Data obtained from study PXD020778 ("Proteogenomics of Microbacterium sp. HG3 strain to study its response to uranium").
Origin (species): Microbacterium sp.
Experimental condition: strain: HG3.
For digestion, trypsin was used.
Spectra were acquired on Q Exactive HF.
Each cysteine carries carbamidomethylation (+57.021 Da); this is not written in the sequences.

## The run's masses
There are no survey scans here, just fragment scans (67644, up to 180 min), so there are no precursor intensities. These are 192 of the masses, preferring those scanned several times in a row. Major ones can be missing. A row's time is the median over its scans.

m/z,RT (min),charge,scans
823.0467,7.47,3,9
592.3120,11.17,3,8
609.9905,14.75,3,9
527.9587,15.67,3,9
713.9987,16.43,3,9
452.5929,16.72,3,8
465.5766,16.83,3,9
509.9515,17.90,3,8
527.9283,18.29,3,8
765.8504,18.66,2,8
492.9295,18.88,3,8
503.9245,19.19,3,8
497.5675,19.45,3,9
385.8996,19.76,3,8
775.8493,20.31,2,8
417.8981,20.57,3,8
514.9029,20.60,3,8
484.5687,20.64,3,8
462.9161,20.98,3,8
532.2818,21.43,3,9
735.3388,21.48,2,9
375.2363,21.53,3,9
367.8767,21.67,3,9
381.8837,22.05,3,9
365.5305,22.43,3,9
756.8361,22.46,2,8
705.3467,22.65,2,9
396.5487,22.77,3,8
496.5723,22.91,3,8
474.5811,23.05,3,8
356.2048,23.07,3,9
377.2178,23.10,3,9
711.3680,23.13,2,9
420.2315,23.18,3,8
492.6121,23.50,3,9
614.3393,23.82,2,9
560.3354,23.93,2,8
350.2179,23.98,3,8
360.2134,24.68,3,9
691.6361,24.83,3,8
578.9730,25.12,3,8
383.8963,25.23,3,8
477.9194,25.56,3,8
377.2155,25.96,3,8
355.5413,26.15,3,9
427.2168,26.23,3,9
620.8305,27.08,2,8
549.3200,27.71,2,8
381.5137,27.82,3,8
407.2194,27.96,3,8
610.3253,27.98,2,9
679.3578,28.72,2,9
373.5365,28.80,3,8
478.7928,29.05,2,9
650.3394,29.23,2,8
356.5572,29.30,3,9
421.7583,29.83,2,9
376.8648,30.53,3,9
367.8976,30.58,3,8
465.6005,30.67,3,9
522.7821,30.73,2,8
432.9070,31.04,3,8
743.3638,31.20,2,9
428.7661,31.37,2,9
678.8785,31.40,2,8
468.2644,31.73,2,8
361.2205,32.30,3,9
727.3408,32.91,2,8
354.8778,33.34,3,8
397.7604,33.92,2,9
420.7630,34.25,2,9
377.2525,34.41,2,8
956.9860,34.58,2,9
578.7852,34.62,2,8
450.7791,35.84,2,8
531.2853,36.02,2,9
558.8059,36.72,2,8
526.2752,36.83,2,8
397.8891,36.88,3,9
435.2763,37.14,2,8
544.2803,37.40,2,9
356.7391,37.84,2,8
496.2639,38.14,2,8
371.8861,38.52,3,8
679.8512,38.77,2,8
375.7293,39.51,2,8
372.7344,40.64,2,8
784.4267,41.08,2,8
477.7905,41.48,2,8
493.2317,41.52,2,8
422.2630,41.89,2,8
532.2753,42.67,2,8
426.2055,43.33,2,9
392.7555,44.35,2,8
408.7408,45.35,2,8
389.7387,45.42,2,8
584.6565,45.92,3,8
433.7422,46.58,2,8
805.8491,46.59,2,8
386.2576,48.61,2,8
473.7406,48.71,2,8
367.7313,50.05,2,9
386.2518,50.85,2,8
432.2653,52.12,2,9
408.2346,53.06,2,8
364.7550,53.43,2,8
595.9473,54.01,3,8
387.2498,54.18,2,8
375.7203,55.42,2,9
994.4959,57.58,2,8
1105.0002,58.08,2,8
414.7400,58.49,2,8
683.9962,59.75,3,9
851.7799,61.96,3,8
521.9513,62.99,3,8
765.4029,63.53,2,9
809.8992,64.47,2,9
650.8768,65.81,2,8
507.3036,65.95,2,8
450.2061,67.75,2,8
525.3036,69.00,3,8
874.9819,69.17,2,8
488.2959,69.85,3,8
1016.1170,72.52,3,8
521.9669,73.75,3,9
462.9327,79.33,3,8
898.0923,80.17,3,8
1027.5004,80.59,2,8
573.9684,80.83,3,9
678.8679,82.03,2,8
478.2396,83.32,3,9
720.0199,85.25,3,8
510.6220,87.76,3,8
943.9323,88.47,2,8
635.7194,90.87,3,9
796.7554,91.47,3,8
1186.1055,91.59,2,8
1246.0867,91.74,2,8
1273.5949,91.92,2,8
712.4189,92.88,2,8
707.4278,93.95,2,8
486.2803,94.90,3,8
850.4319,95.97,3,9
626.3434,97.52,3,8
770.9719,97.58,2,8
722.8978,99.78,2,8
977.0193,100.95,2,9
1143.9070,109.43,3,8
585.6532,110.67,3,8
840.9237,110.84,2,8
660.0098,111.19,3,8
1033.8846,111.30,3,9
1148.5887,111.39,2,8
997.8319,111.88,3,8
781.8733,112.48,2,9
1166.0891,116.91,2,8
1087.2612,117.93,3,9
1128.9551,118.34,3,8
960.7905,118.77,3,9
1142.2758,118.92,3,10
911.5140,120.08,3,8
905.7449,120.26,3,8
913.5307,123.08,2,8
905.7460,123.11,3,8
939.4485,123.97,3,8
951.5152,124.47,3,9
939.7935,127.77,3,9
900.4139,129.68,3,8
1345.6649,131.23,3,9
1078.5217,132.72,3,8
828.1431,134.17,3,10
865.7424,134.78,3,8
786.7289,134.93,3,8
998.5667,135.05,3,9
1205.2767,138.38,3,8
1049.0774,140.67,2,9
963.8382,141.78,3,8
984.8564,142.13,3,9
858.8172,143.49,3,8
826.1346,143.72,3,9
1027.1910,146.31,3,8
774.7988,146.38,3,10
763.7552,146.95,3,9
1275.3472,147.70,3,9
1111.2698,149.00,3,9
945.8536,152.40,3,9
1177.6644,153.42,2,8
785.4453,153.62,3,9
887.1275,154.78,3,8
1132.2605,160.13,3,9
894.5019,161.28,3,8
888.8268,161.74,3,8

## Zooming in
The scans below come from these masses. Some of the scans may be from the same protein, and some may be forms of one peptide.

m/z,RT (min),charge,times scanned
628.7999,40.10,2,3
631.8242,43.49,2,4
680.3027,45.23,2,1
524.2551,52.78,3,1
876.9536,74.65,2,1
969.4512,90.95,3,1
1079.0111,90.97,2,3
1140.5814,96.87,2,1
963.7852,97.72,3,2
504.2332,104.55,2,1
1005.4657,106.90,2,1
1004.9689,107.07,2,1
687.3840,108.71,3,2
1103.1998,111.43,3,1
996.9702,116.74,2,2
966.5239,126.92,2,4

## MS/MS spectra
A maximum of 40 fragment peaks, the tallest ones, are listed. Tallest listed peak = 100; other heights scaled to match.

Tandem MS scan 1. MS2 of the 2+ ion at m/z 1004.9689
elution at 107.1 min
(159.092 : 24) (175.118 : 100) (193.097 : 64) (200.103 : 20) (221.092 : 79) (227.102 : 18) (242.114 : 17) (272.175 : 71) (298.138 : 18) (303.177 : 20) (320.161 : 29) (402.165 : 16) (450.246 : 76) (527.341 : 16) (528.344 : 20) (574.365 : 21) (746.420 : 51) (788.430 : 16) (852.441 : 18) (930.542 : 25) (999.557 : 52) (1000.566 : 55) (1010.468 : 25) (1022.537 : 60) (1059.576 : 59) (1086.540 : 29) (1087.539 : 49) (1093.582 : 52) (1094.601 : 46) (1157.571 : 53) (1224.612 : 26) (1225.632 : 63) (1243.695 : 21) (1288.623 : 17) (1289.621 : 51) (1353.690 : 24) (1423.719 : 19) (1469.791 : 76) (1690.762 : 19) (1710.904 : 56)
Shortlist:
* GYVSDAQMASFAM[Oxidation]AIFQR (confident, 99%)
Ions assigned: 175.118 [y1], 221.092 [b2], 450.246 [y3], 193.097 [a2], 1022.537 [y9-CH4SO], 1157.571 [y10], 1093.582 [y10-CH4SO], 1086.540 [y9], 320.161 [b3], 1224.612 [y11-CH4SO], 303.177 [y2], 1423.719 [y13-CH4SO], 852.441 [y7], 1288.623 [y11], 402.165 [int(SDAQ)]

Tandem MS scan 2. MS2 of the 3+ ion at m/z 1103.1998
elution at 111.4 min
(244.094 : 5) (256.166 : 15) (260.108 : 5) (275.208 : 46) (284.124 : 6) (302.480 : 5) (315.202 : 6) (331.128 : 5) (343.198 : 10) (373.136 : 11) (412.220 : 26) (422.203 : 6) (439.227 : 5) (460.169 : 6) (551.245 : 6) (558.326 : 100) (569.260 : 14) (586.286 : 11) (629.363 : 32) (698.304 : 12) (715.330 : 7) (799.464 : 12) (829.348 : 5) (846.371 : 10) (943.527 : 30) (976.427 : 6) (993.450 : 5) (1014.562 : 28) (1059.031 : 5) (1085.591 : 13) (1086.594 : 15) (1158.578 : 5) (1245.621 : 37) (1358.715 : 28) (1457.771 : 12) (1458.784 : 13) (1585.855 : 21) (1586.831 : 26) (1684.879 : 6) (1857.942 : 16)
Shortlist:
* AALSNEEMFAQMQGDVGAVICAAGSGLAPADKK (confident, 99%)
Ions assigned: 558.326 [y5], 275.208 [y2], 1245.621 [y13], 629.363 [y6], 943.527 [y10], 1358.715 [y14], 1014.562 [y11], 412.220 [int(PADK)], 1585.855 [y17], 256.166 [b3], 1086.594 [y12 isotope], 569.260 [b6-NH3], 1458.784 [y15 isotope], 1085.591 [y12], 698.304 [b7-NH3], 1457.771 [y15], 799.464 [y8], 373.136 [int(NEE)], 586.286 [b6], 846.371 [b8], 343.198 [b4], 715.330 [b7], 284.124 [int(PAD)], 1684.879 [y18], 976.427 [b9-NH3], 315.202 [a4], 460.169 [int(SNEE)], 244.094 [int(NE)], 331.128 [int(SNE)], 260.108 [int(QM)], 993.450 [b9], 829.348 [b8-NH3], 439.227 [b5-H2O]

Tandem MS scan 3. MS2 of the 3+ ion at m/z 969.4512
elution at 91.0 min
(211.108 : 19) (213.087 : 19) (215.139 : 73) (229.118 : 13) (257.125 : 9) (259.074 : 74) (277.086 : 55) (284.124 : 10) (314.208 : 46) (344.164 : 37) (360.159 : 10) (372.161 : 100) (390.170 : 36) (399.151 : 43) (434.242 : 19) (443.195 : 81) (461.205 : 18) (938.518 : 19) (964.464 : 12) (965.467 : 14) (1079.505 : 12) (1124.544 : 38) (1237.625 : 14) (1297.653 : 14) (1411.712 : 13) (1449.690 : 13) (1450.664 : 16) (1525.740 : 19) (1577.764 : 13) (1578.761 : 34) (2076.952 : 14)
Shortlist:
* EM[Oxidation]LALAGQPDADVEAALDDGRAMDTWK via the M+1 peak (fairly confident, 90%)
Ions assigned: 372.161 [b3-H2O], 443.195 [b4-H2O], 259.074 [b2-H2O], 277.086 [b2], 399.151 [int(PDAD)], 390.170 [b3], 434.242 [y3], 211.108 [int(VE-H2O)], 213.087 [b2-CH4SO], 461.205 [b4], 965.467 [y8 isotope], 1449.690 [y13], 229.118 [int(VE)], 1079.505 [y9], 964.464 [y8], 284.124 [int(PDA)], 257.125 [int(AGQ)]

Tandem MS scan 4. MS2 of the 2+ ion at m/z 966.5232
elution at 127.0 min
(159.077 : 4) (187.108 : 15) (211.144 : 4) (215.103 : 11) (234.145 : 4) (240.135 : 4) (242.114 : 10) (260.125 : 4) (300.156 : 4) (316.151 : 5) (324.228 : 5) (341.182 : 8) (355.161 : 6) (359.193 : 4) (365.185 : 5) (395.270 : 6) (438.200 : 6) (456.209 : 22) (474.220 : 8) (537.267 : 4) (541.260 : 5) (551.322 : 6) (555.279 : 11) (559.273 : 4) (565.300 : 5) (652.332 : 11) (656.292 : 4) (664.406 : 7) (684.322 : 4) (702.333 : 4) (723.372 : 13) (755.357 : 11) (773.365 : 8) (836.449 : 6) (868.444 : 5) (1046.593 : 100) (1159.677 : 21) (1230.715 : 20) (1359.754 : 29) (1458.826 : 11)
Shortlist:
* DVTGTVEAIPLIASSIMSK (confident, 99%)
Ions assigned: 1046.593 [y10], 1359.754 [y13], 456.209 [b5-H2O], 1159.677 [y11], 1230.715 [y12], 187.108 [a2], 723.372 [y7], 755.357 [b8-H2O], 215.103 [b2], 555.279 [b6-H2O], 1458.826 [y14], 652.332 [y6], 242.114 [int(TGT-H2O)], 474.220 [b5], 773.365 [b8], 355.161 [b4-H2O], 836.449 [y8], 365.185 [y3], 565.300 [y5], 324.228 [int(IPL)], 316.151 [b3], 868.444 [b9-H2O], 300.156 [int(VEA)], 260.125 [int(TGT)], 159.077 [int(TG)], 359.193 [int(VTGT)], 684.322 [b7-H2O], 234.145 [y2], 211.144 [int(IP)], 702.333 [b7]

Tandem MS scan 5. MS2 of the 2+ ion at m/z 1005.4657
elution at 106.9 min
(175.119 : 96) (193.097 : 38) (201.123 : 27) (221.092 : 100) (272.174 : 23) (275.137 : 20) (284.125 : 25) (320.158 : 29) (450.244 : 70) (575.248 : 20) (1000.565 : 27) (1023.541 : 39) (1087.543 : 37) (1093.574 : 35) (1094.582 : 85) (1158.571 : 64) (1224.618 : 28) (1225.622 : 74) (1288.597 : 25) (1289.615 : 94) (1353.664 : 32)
Shortlist:
* GYVSDAQM[Oxidation]ASFAMAIFQR via the M+1 peak (doubtful, 35%)
* GYVSDAQMASFAM[Oxidation]AIFQR via the M+1 peak (doubtful, 30%)
* none of these (doubtful, 35%)
Same sequence; the site is what is uncertain.
Ions assigned, taking the likeliest candidate: 221.092 [b2], 175.119 [y1], 1225.622 [y11-CH4SO isotope], 450.244 [y3], 193.097 [a2], 320.158 [b3], 1224.618 [y11-CH4SO], 1288.597 [y11], 575.248 [b6-H2O]

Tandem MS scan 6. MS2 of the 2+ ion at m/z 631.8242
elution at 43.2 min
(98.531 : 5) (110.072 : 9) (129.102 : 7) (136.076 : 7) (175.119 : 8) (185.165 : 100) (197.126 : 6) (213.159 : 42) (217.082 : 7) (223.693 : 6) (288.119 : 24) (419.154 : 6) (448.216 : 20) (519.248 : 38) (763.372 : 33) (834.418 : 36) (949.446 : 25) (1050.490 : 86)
Shortlist:
* VLTDAMIASGER (confident, 99%)
Ions assigned: 185.165 [a2], 1050.490 [y10], 213.159 [b2], 519.248 [y5], 834.418 [y8], 763.372 [y7], 949.446 [y9], 288.119 [int(TDA)], 448.216 [y4], 175.119 [y1], 217.082 [int(TD)]

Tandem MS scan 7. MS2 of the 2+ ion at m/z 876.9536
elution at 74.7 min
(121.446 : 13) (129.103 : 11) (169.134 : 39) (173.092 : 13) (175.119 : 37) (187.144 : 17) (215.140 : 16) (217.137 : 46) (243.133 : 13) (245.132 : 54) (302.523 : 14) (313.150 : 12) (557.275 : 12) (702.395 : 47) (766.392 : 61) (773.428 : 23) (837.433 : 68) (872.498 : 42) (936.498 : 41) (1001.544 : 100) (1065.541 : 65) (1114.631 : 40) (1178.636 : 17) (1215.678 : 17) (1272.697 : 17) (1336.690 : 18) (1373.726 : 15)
Shortlist:
* LMATGTIEVAPLAYM[Oxidation]R (confident, 99%)
Ions assigned: 1001.544 [y9-CH4SO], 837.433 [y7], 1065.541 [y9], 766.392 [y6], 245.132 [b2], 702.395 [y6-CH4SO], 217.137 [a2], 872.498 [y8-CH4SO], 936.498 [y8], 1114.631 [y10-CH4SO], 175.119 [y1], 773.428 [y7-CH4SO], 1336.690 [y12], 1215.678 [y11-CH4SO], 1178.636 [y10], 1272.697 [y12-CH4SO], 187.144 [int(TI-CO)], 215.140 [int(TI)], 173.092 [int(AT)], 243.133 [int(IE)], 557.275 [b6-H2O]

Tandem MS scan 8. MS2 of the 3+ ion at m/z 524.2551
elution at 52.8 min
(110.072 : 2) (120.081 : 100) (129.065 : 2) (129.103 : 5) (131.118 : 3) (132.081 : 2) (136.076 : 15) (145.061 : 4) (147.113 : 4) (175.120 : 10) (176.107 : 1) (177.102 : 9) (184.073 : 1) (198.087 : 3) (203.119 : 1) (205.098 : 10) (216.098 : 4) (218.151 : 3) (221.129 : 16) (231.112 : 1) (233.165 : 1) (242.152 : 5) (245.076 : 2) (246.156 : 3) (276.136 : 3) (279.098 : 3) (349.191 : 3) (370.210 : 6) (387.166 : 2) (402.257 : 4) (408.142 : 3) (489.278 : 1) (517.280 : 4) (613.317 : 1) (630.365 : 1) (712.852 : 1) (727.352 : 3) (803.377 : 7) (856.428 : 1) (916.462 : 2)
Shortlist:
* FGSGAFMQDIDRAR (fairly confident, 90%)
Ions assigned: 120.081 [Imm-F], 205.098 [b2], 175.120 [y1], 177.102 [a2], 402.257 [y3], 517.280 [y4], 216.098 [int(SGA)], 145.061 [int(GS)], 276.136 [int(GAF)], 246.156 [y2], 198.087 [int(SGA-H2O)], 129.065 [int(GA)], 856.428 [y7-NH3], 630.365 [y5]

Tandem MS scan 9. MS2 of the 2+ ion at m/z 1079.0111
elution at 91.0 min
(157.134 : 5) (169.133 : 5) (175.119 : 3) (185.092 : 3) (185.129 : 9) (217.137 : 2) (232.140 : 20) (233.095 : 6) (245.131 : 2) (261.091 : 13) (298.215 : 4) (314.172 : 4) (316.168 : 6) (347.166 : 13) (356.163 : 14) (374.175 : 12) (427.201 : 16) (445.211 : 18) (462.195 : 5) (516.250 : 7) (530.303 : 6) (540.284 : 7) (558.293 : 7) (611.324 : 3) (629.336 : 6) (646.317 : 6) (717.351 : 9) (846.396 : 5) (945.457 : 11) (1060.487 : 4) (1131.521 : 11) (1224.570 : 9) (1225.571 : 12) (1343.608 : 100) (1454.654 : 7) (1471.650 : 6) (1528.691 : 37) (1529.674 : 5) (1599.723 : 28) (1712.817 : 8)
Shortlist:
* EMLALAGQPDADVEAALDDGR (confident, 99%)
Ions assigned: 1343.608 [y13], 1528.691 [y15], 1599.723 [y16], 232.140 [y2], 445.211 [b4], 427.201 [b4-H2O], 356.163 [b3-H2O], 347.166 [y3], 261.091 [b2], 374.175 [b3], 945.457 [y9], 1131.521 [y11], 717.351 [y7], 185.129 [int(LA)], 1712.817 [y17], 558.293 [b5], 1454.654 [y14-NH3], 540.284 [b5-H2O], 1471.650 [y14], 629.336 [b6], 233.095 [a2], 316.168 [int(MLA)], 530.303 [a5], 646.317 [y6], 157.134 [int(LA-CO)], 462.195 [y4], 846.396 [y8], 1060.487 [y10], 298.215 [int(LAL)], 175.119 [y1], 611.324 [b6-H2O], 245.131 [int(ML)], 217.137 [int(ML-CO)]

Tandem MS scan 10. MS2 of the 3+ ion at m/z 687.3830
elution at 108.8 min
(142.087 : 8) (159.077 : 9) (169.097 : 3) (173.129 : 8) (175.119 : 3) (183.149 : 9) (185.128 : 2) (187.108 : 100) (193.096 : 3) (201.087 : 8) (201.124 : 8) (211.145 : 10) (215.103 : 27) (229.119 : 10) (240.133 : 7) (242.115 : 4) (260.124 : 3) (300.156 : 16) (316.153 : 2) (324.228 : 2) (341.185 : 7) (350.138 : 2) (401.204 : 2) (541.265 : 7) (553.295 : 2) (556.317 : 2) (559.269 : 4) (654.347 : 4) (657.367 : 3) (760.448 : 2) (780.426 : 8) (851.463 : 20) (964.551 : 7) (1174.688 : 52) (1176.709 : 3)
Relative to scan 4, this peptide measures about 128.10 Da heavier. Shared peaks include that scan's b2 and b3. Moved by the same mass: scan 4's y6 to 780.426 (y7 here), y7 to 851.463 (y8 here), y8 to 964.551 (y9 here), y10 to 1174.688 (y11 here).
Shortlist:
* DVTGTVEAIPLIASSIMSKK (fairly confident, 90%)
Ions assigned: 187.108 [a2], 1174.688 [y11], 215.103 [b2], 851.463 [y8], 300.156 [int(VEA)], 229.119 [int(VE)], 211.145 [int(IP)], 159.077 [int(TG)], 183.149 [int(IP-CO)], 201.087 [int(EA)], 201.124 [int(VT)], 780.426 [y7], 173.129 [int(VT-CO)], 964.551 [y9], 242.115 [int(TGT-H2O)], 260.124 [int(TGT)], 324.228 [int(IPL)], 316.153 [b3], 401.204 [int(TVEA)], 185.128 [int(AI)]

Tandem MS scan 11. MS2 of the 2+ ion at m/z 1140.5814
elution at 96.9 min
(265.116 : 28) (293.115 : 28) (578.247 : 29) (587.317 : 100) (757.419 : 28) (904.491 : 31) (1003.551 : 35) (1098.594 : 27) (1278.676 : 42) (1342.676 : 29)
Shortlist:
* EYVDAIEENTIVFGIGPAGTGK (fairly confident, 90%)
Ions assigned: 587.317 [y7], 1003.551 [y11], 904.491 [y10], 578.247 [b5], 293.115 [b2], 757.419 [y9], 265.116 [a2]

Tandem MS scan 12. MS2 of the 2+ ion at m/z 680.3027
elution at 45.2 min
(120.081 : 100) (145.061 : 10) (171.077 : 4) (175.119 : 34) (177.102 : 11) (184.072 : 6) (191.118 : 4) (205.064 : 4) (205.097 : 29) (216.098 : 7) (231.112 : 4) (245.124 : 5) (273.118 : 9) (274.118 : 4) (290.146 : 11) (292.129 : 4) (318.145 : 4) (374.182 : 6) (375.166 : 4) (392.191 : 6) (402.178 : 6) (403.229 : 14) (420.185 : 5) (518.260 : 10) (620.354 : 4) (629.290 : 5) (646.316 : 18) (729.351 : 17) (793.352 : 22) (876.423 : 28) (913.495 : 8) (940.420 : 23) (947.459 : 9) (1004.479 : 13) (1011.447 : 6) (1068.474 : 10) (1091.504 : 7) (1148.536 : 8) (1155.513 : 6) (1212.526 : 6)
Shortlist:
* FGSGAFM[Oxidation]QDIDR (confident, 99%)
Ions assigned: 120.081 [Imm-F], 175.119 [y1], 205.097 [b2], 876.423 [y7-CH4SO], 940.420 [y7], 793.352 [y6], 646.316 [y5], 729.351 [y6-CH4SO], 403.229 [y3], 1004.479 [y9-CH4SO], 177.102 [a2], 290.146 [y2], 518.260 [y4], 1068.474 [y9], 145.061 [int(GS)], 947.459 [y8-CH4SO], 273.118 [y2-NH3], 1148.536 [y11-CH4SO], 1091.504 [y10-CH4SO], 216.098 [int(SGA)], 392.191 [a5], 402.178 [b5-H2O], 1011.447 [y8], 1212.526 [y11], 1155.513 [y10], 629.290 [y5-NH3], 420.185 [b5], 274.118 [b3-H2O], 292.129 [b3]

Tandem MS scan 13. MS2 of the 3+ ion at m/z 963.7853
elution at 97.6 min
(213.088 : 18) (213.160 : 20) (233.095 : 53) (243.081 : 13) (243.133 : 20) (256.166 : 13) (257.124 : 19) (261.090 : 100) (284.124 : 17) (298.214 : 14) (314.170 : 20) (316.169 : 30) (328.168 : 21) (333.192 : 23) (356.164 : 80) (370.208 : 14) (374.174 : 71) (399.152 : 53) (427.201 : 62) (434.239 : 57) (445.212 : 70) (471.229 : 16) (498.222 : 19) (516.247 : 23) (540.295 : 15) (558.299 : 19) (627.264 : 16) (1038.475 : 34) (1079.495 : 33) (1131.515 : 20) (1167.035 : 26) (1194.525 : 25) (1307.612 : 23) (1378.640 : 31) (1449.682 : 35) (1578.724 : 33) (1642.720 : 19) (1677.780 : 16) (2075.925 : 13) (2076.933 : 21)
Against scan 9, this peptide measures about 732.33 Da heavier. Recurring here: that scan's b2, b3, b4 and b5. Moved by the same mass: that scan's y3 to 1079.495 (y9 here), y4 to 1194.525 (y10 here), y6 to 1378.640 (y12 here), y7 to 1449.682 (y13 here), y8 to 1578.724 (y14 here).
Shortlist:
* EMLALAGQPDADVEAALDDGRAMDTWK (confident, 99%)
Ions assigned: 261.090 [b2], 356.164 [b3-H2O], 374.174 [b3], 445.212 [b4], 427.201 [b4-H2O], 434.239 [y3], 233.095 [a2], 399.152 [int(PDAD)], 1449.682 [y13], 1038.475 [y19(2+)], 1079.495 [y9], 1578.724 [y14], 1378.640 [y12], 316.169 [y2-NH3], 1194.525 [y10], 1307.612 [y11], 333.192 [y2], 2076.933 [y19 isotope], 558.299 [b5], 257.124 [int(AGQ)], 498.222 [int(PDADV)], 213.088 [int(PD)], 284.124 [int(PDA)], 1677.780 [y15], 627.264 [int(PDADVE)], 370.208 [int(LAGQ)], 298.214 [int(LAL)], 243.081 [b2-H2O], 256.166 [int(ALA)], 2075.925 [y19]

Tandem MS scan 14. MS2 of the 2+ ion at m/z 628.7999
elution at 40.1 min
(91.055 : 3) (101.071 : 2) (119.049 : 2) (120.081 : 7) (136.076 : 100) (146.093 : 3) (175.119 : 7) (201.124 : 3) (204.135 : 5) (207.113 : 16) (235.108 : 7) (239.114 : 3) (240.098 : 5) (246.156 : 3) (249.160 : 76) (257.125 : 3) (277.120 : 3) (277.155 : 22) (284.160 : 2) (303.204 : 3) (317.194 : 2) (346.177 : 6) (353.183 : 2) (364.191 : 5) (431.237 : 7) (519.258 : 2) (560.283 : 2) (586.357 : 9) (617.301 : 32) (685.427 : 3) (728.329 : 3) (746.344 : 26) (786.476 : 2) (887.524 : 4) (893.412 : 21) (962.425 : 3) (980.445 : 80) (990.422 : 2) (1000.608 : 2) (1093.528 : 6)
Shortlist:
* YLSFEGENAAR (confident, 99%)
Ions assigned: 136.076 [Imm-Y], 980.445 [y9], 249.160 [a2], 617.301 [y6], 746.344 [y7], 277.155 [b2], 893.412 [y8], 207.113 [int(SF-CO)], 175.119 [y1], 431.237 [y4], 120.081 [Imm-F], 235.108 [int(SF)], 1093.528 [y10], 346.177 [b3-H2O], 364.191 [b3], 962.425 [y9-H2O], 728.329 [y7-H2O], 257.125 [int(NAA)], 201.124 [int(LS)], 246.156 [y2], 277.120 [int(FE)], 317.194 [y3], 560.283 [y5]

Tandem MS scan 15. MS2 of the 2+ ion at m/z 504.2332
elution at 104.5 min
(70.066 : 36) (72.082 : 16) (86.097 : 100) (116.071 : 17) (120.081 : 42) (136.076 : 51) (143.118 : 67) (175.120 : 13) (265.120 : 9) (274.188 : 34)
Shortlist:
* GM[Oxidation]ERDEVR (tentative, 55%)
* none of these (tentative, 45%)
Ions assigned: 274.188 [y2], 72.082 [Imm-V], 175.120 [y1]

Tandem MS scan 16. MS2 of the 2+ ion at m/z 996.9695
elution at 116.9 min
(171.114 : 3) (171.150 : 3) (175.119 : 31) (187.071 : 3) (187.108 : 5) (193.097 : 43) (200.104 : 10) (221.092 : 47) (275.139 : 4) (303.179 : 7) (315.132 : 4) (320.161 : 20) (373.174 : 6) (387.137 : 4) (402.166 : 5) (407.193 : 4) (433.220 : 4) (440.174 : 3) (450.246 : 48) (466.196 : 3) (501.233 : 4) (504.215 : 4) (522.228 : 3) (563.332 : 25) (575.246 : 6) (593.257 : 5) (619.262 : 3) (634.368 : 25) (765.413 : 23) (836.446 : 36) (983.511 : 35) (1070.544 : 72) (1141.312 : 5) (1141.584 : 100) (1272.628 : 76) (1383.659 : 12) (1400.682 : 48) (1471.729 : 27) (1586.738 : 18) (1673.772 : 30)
Relative to scan 1, this peptide measures about 16.00 Da lighter. Recurring here: scan 1's b2, b3, y1, y2 and y3. Shifted by that mass: scan 1's y7 to 836.446, y9 to 1070.544, y10 to 1141.584, y11 to 1272.628.
Shortlist:
* GYVSDAQMASFAMAIFQR (confident, 99%)
Ions assigned: 1141.584 [y10], 1272.628 [y11], 1070.544 [y9], 450.246 [y3], 1400.682 [y12], 221.092 [b2], 193.097 [a2], 836.446 [y7], 983.511 [y8], 175.119 [y1], 1673.772 [y15], 1471.729 [y13], 563.332 [y4], 634.368 [y5], 765.413 [y6], 320.161 [b3], 1586.738 [y14], 1383.659 [y12-NH3], 200.104 [int(AQ)], 303.179 [y2], 575.246 [b6-H2O], 373.174 [int(VSDA)], 187.108 [int(VS)], 593.257 [b6], 504.215 [b5-H2O], 407.193 [b4], 315.132 [int(DAQ)], 433.220 [y3-NH3], 187.071 [int(DA)]

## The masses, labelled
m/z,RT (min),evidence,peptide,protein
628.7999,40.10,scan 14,YLSFEGENAAR,-
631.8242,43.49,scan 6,VLTDAMIASGER,Thymidine phosphorylase (A0ACD4B9M8)
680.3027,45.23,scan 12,FGSGAFM[Oxidation]QDIDR,Thymidine phosphorylase (A0ACD4B9M8)
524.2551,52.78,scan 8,FGSGAFMQDIDRAR,Thymidine phosphorylase (A0ACD4B9M8)
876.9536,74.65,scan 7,LMATGTIEVAPLAYM[Oxidation]R,PhoH-like protein (A0A4Y4B337)
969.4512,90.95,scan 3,EM[Oxidation]LALAGQPDADVEAALDDGRAMDTWK via the M+1 peak,Thymidine phosphorylase (A0ACD4B9M8)
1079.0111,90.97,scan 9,EMLALAGQPDADVEAALDDGR,Thymidine phosphorylase (A0ACD4B9M8)
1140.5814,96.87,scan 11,EYVDAIEENTIVFGIGPAGTGK,PhoH-like protein (A0A4Y4B337)
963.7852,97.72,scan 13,EMLALAGQPDADVEAALDDGRAMDTWK,Thymidine phosphorylase (A0ACD4B9M8)
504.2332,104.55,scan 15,GM[Oxidation]ERDEVR (uncertain),"Thymidine phosphorylase (A0ACD4B9M8), if the peptide is right"
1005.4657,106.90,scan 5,GYVSDAQM[Oxidation]ASFAMAIFQR via the M+1 peak (only a guess),"Thymidine phosphorylase (A0ACD4B9M8), if the peptide is right"
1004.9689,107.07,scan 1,GYVSDAQMASFAM[Oxidation]AIFQR,Thymidine phosphorylase (A0ACD4B9M8)
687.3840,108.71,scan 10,DVTGTVEAIPLIASSIMSKK,Thymidine phosphorylase (A0ACD4B9M8)
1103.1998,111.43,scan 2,AALSNEEMFAQMQGDVGAVICAAGSGLAPADKK,Thymidine phosphorylase (A0ACD4B9M8)
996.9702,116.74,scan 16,GYVSDAQMASFAMAIFQR,Thymidine phosphorylase (A0ACD4B9M8)
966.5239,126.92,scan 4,DVTGTVEAIPLIASSIMSK,Thymidine phosphorylase (A0ACD4B9M8)

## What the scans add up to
- Scans 1, 2, 3, 4, 6, 8, 9, 10, 12, 13 and 16: 9 peptides of Thymidine phosphorylase (NMQ05_06255, A0ACD4B9M8, Microbacterium maritypicum). These scans cover residues 43-60, 69-80, 144-176, 182-201, 215-228 and 291-317 of its 437 residues. Scans 5 and 15 may belong here too.
- Scans 7 and 11: 2 peptides of PhoH-like protein (F6W70_09560, A0A4Y4B337, Microbacterium maritypicum). These scans cover residues 134-155 and 222-237 of its 370 residues.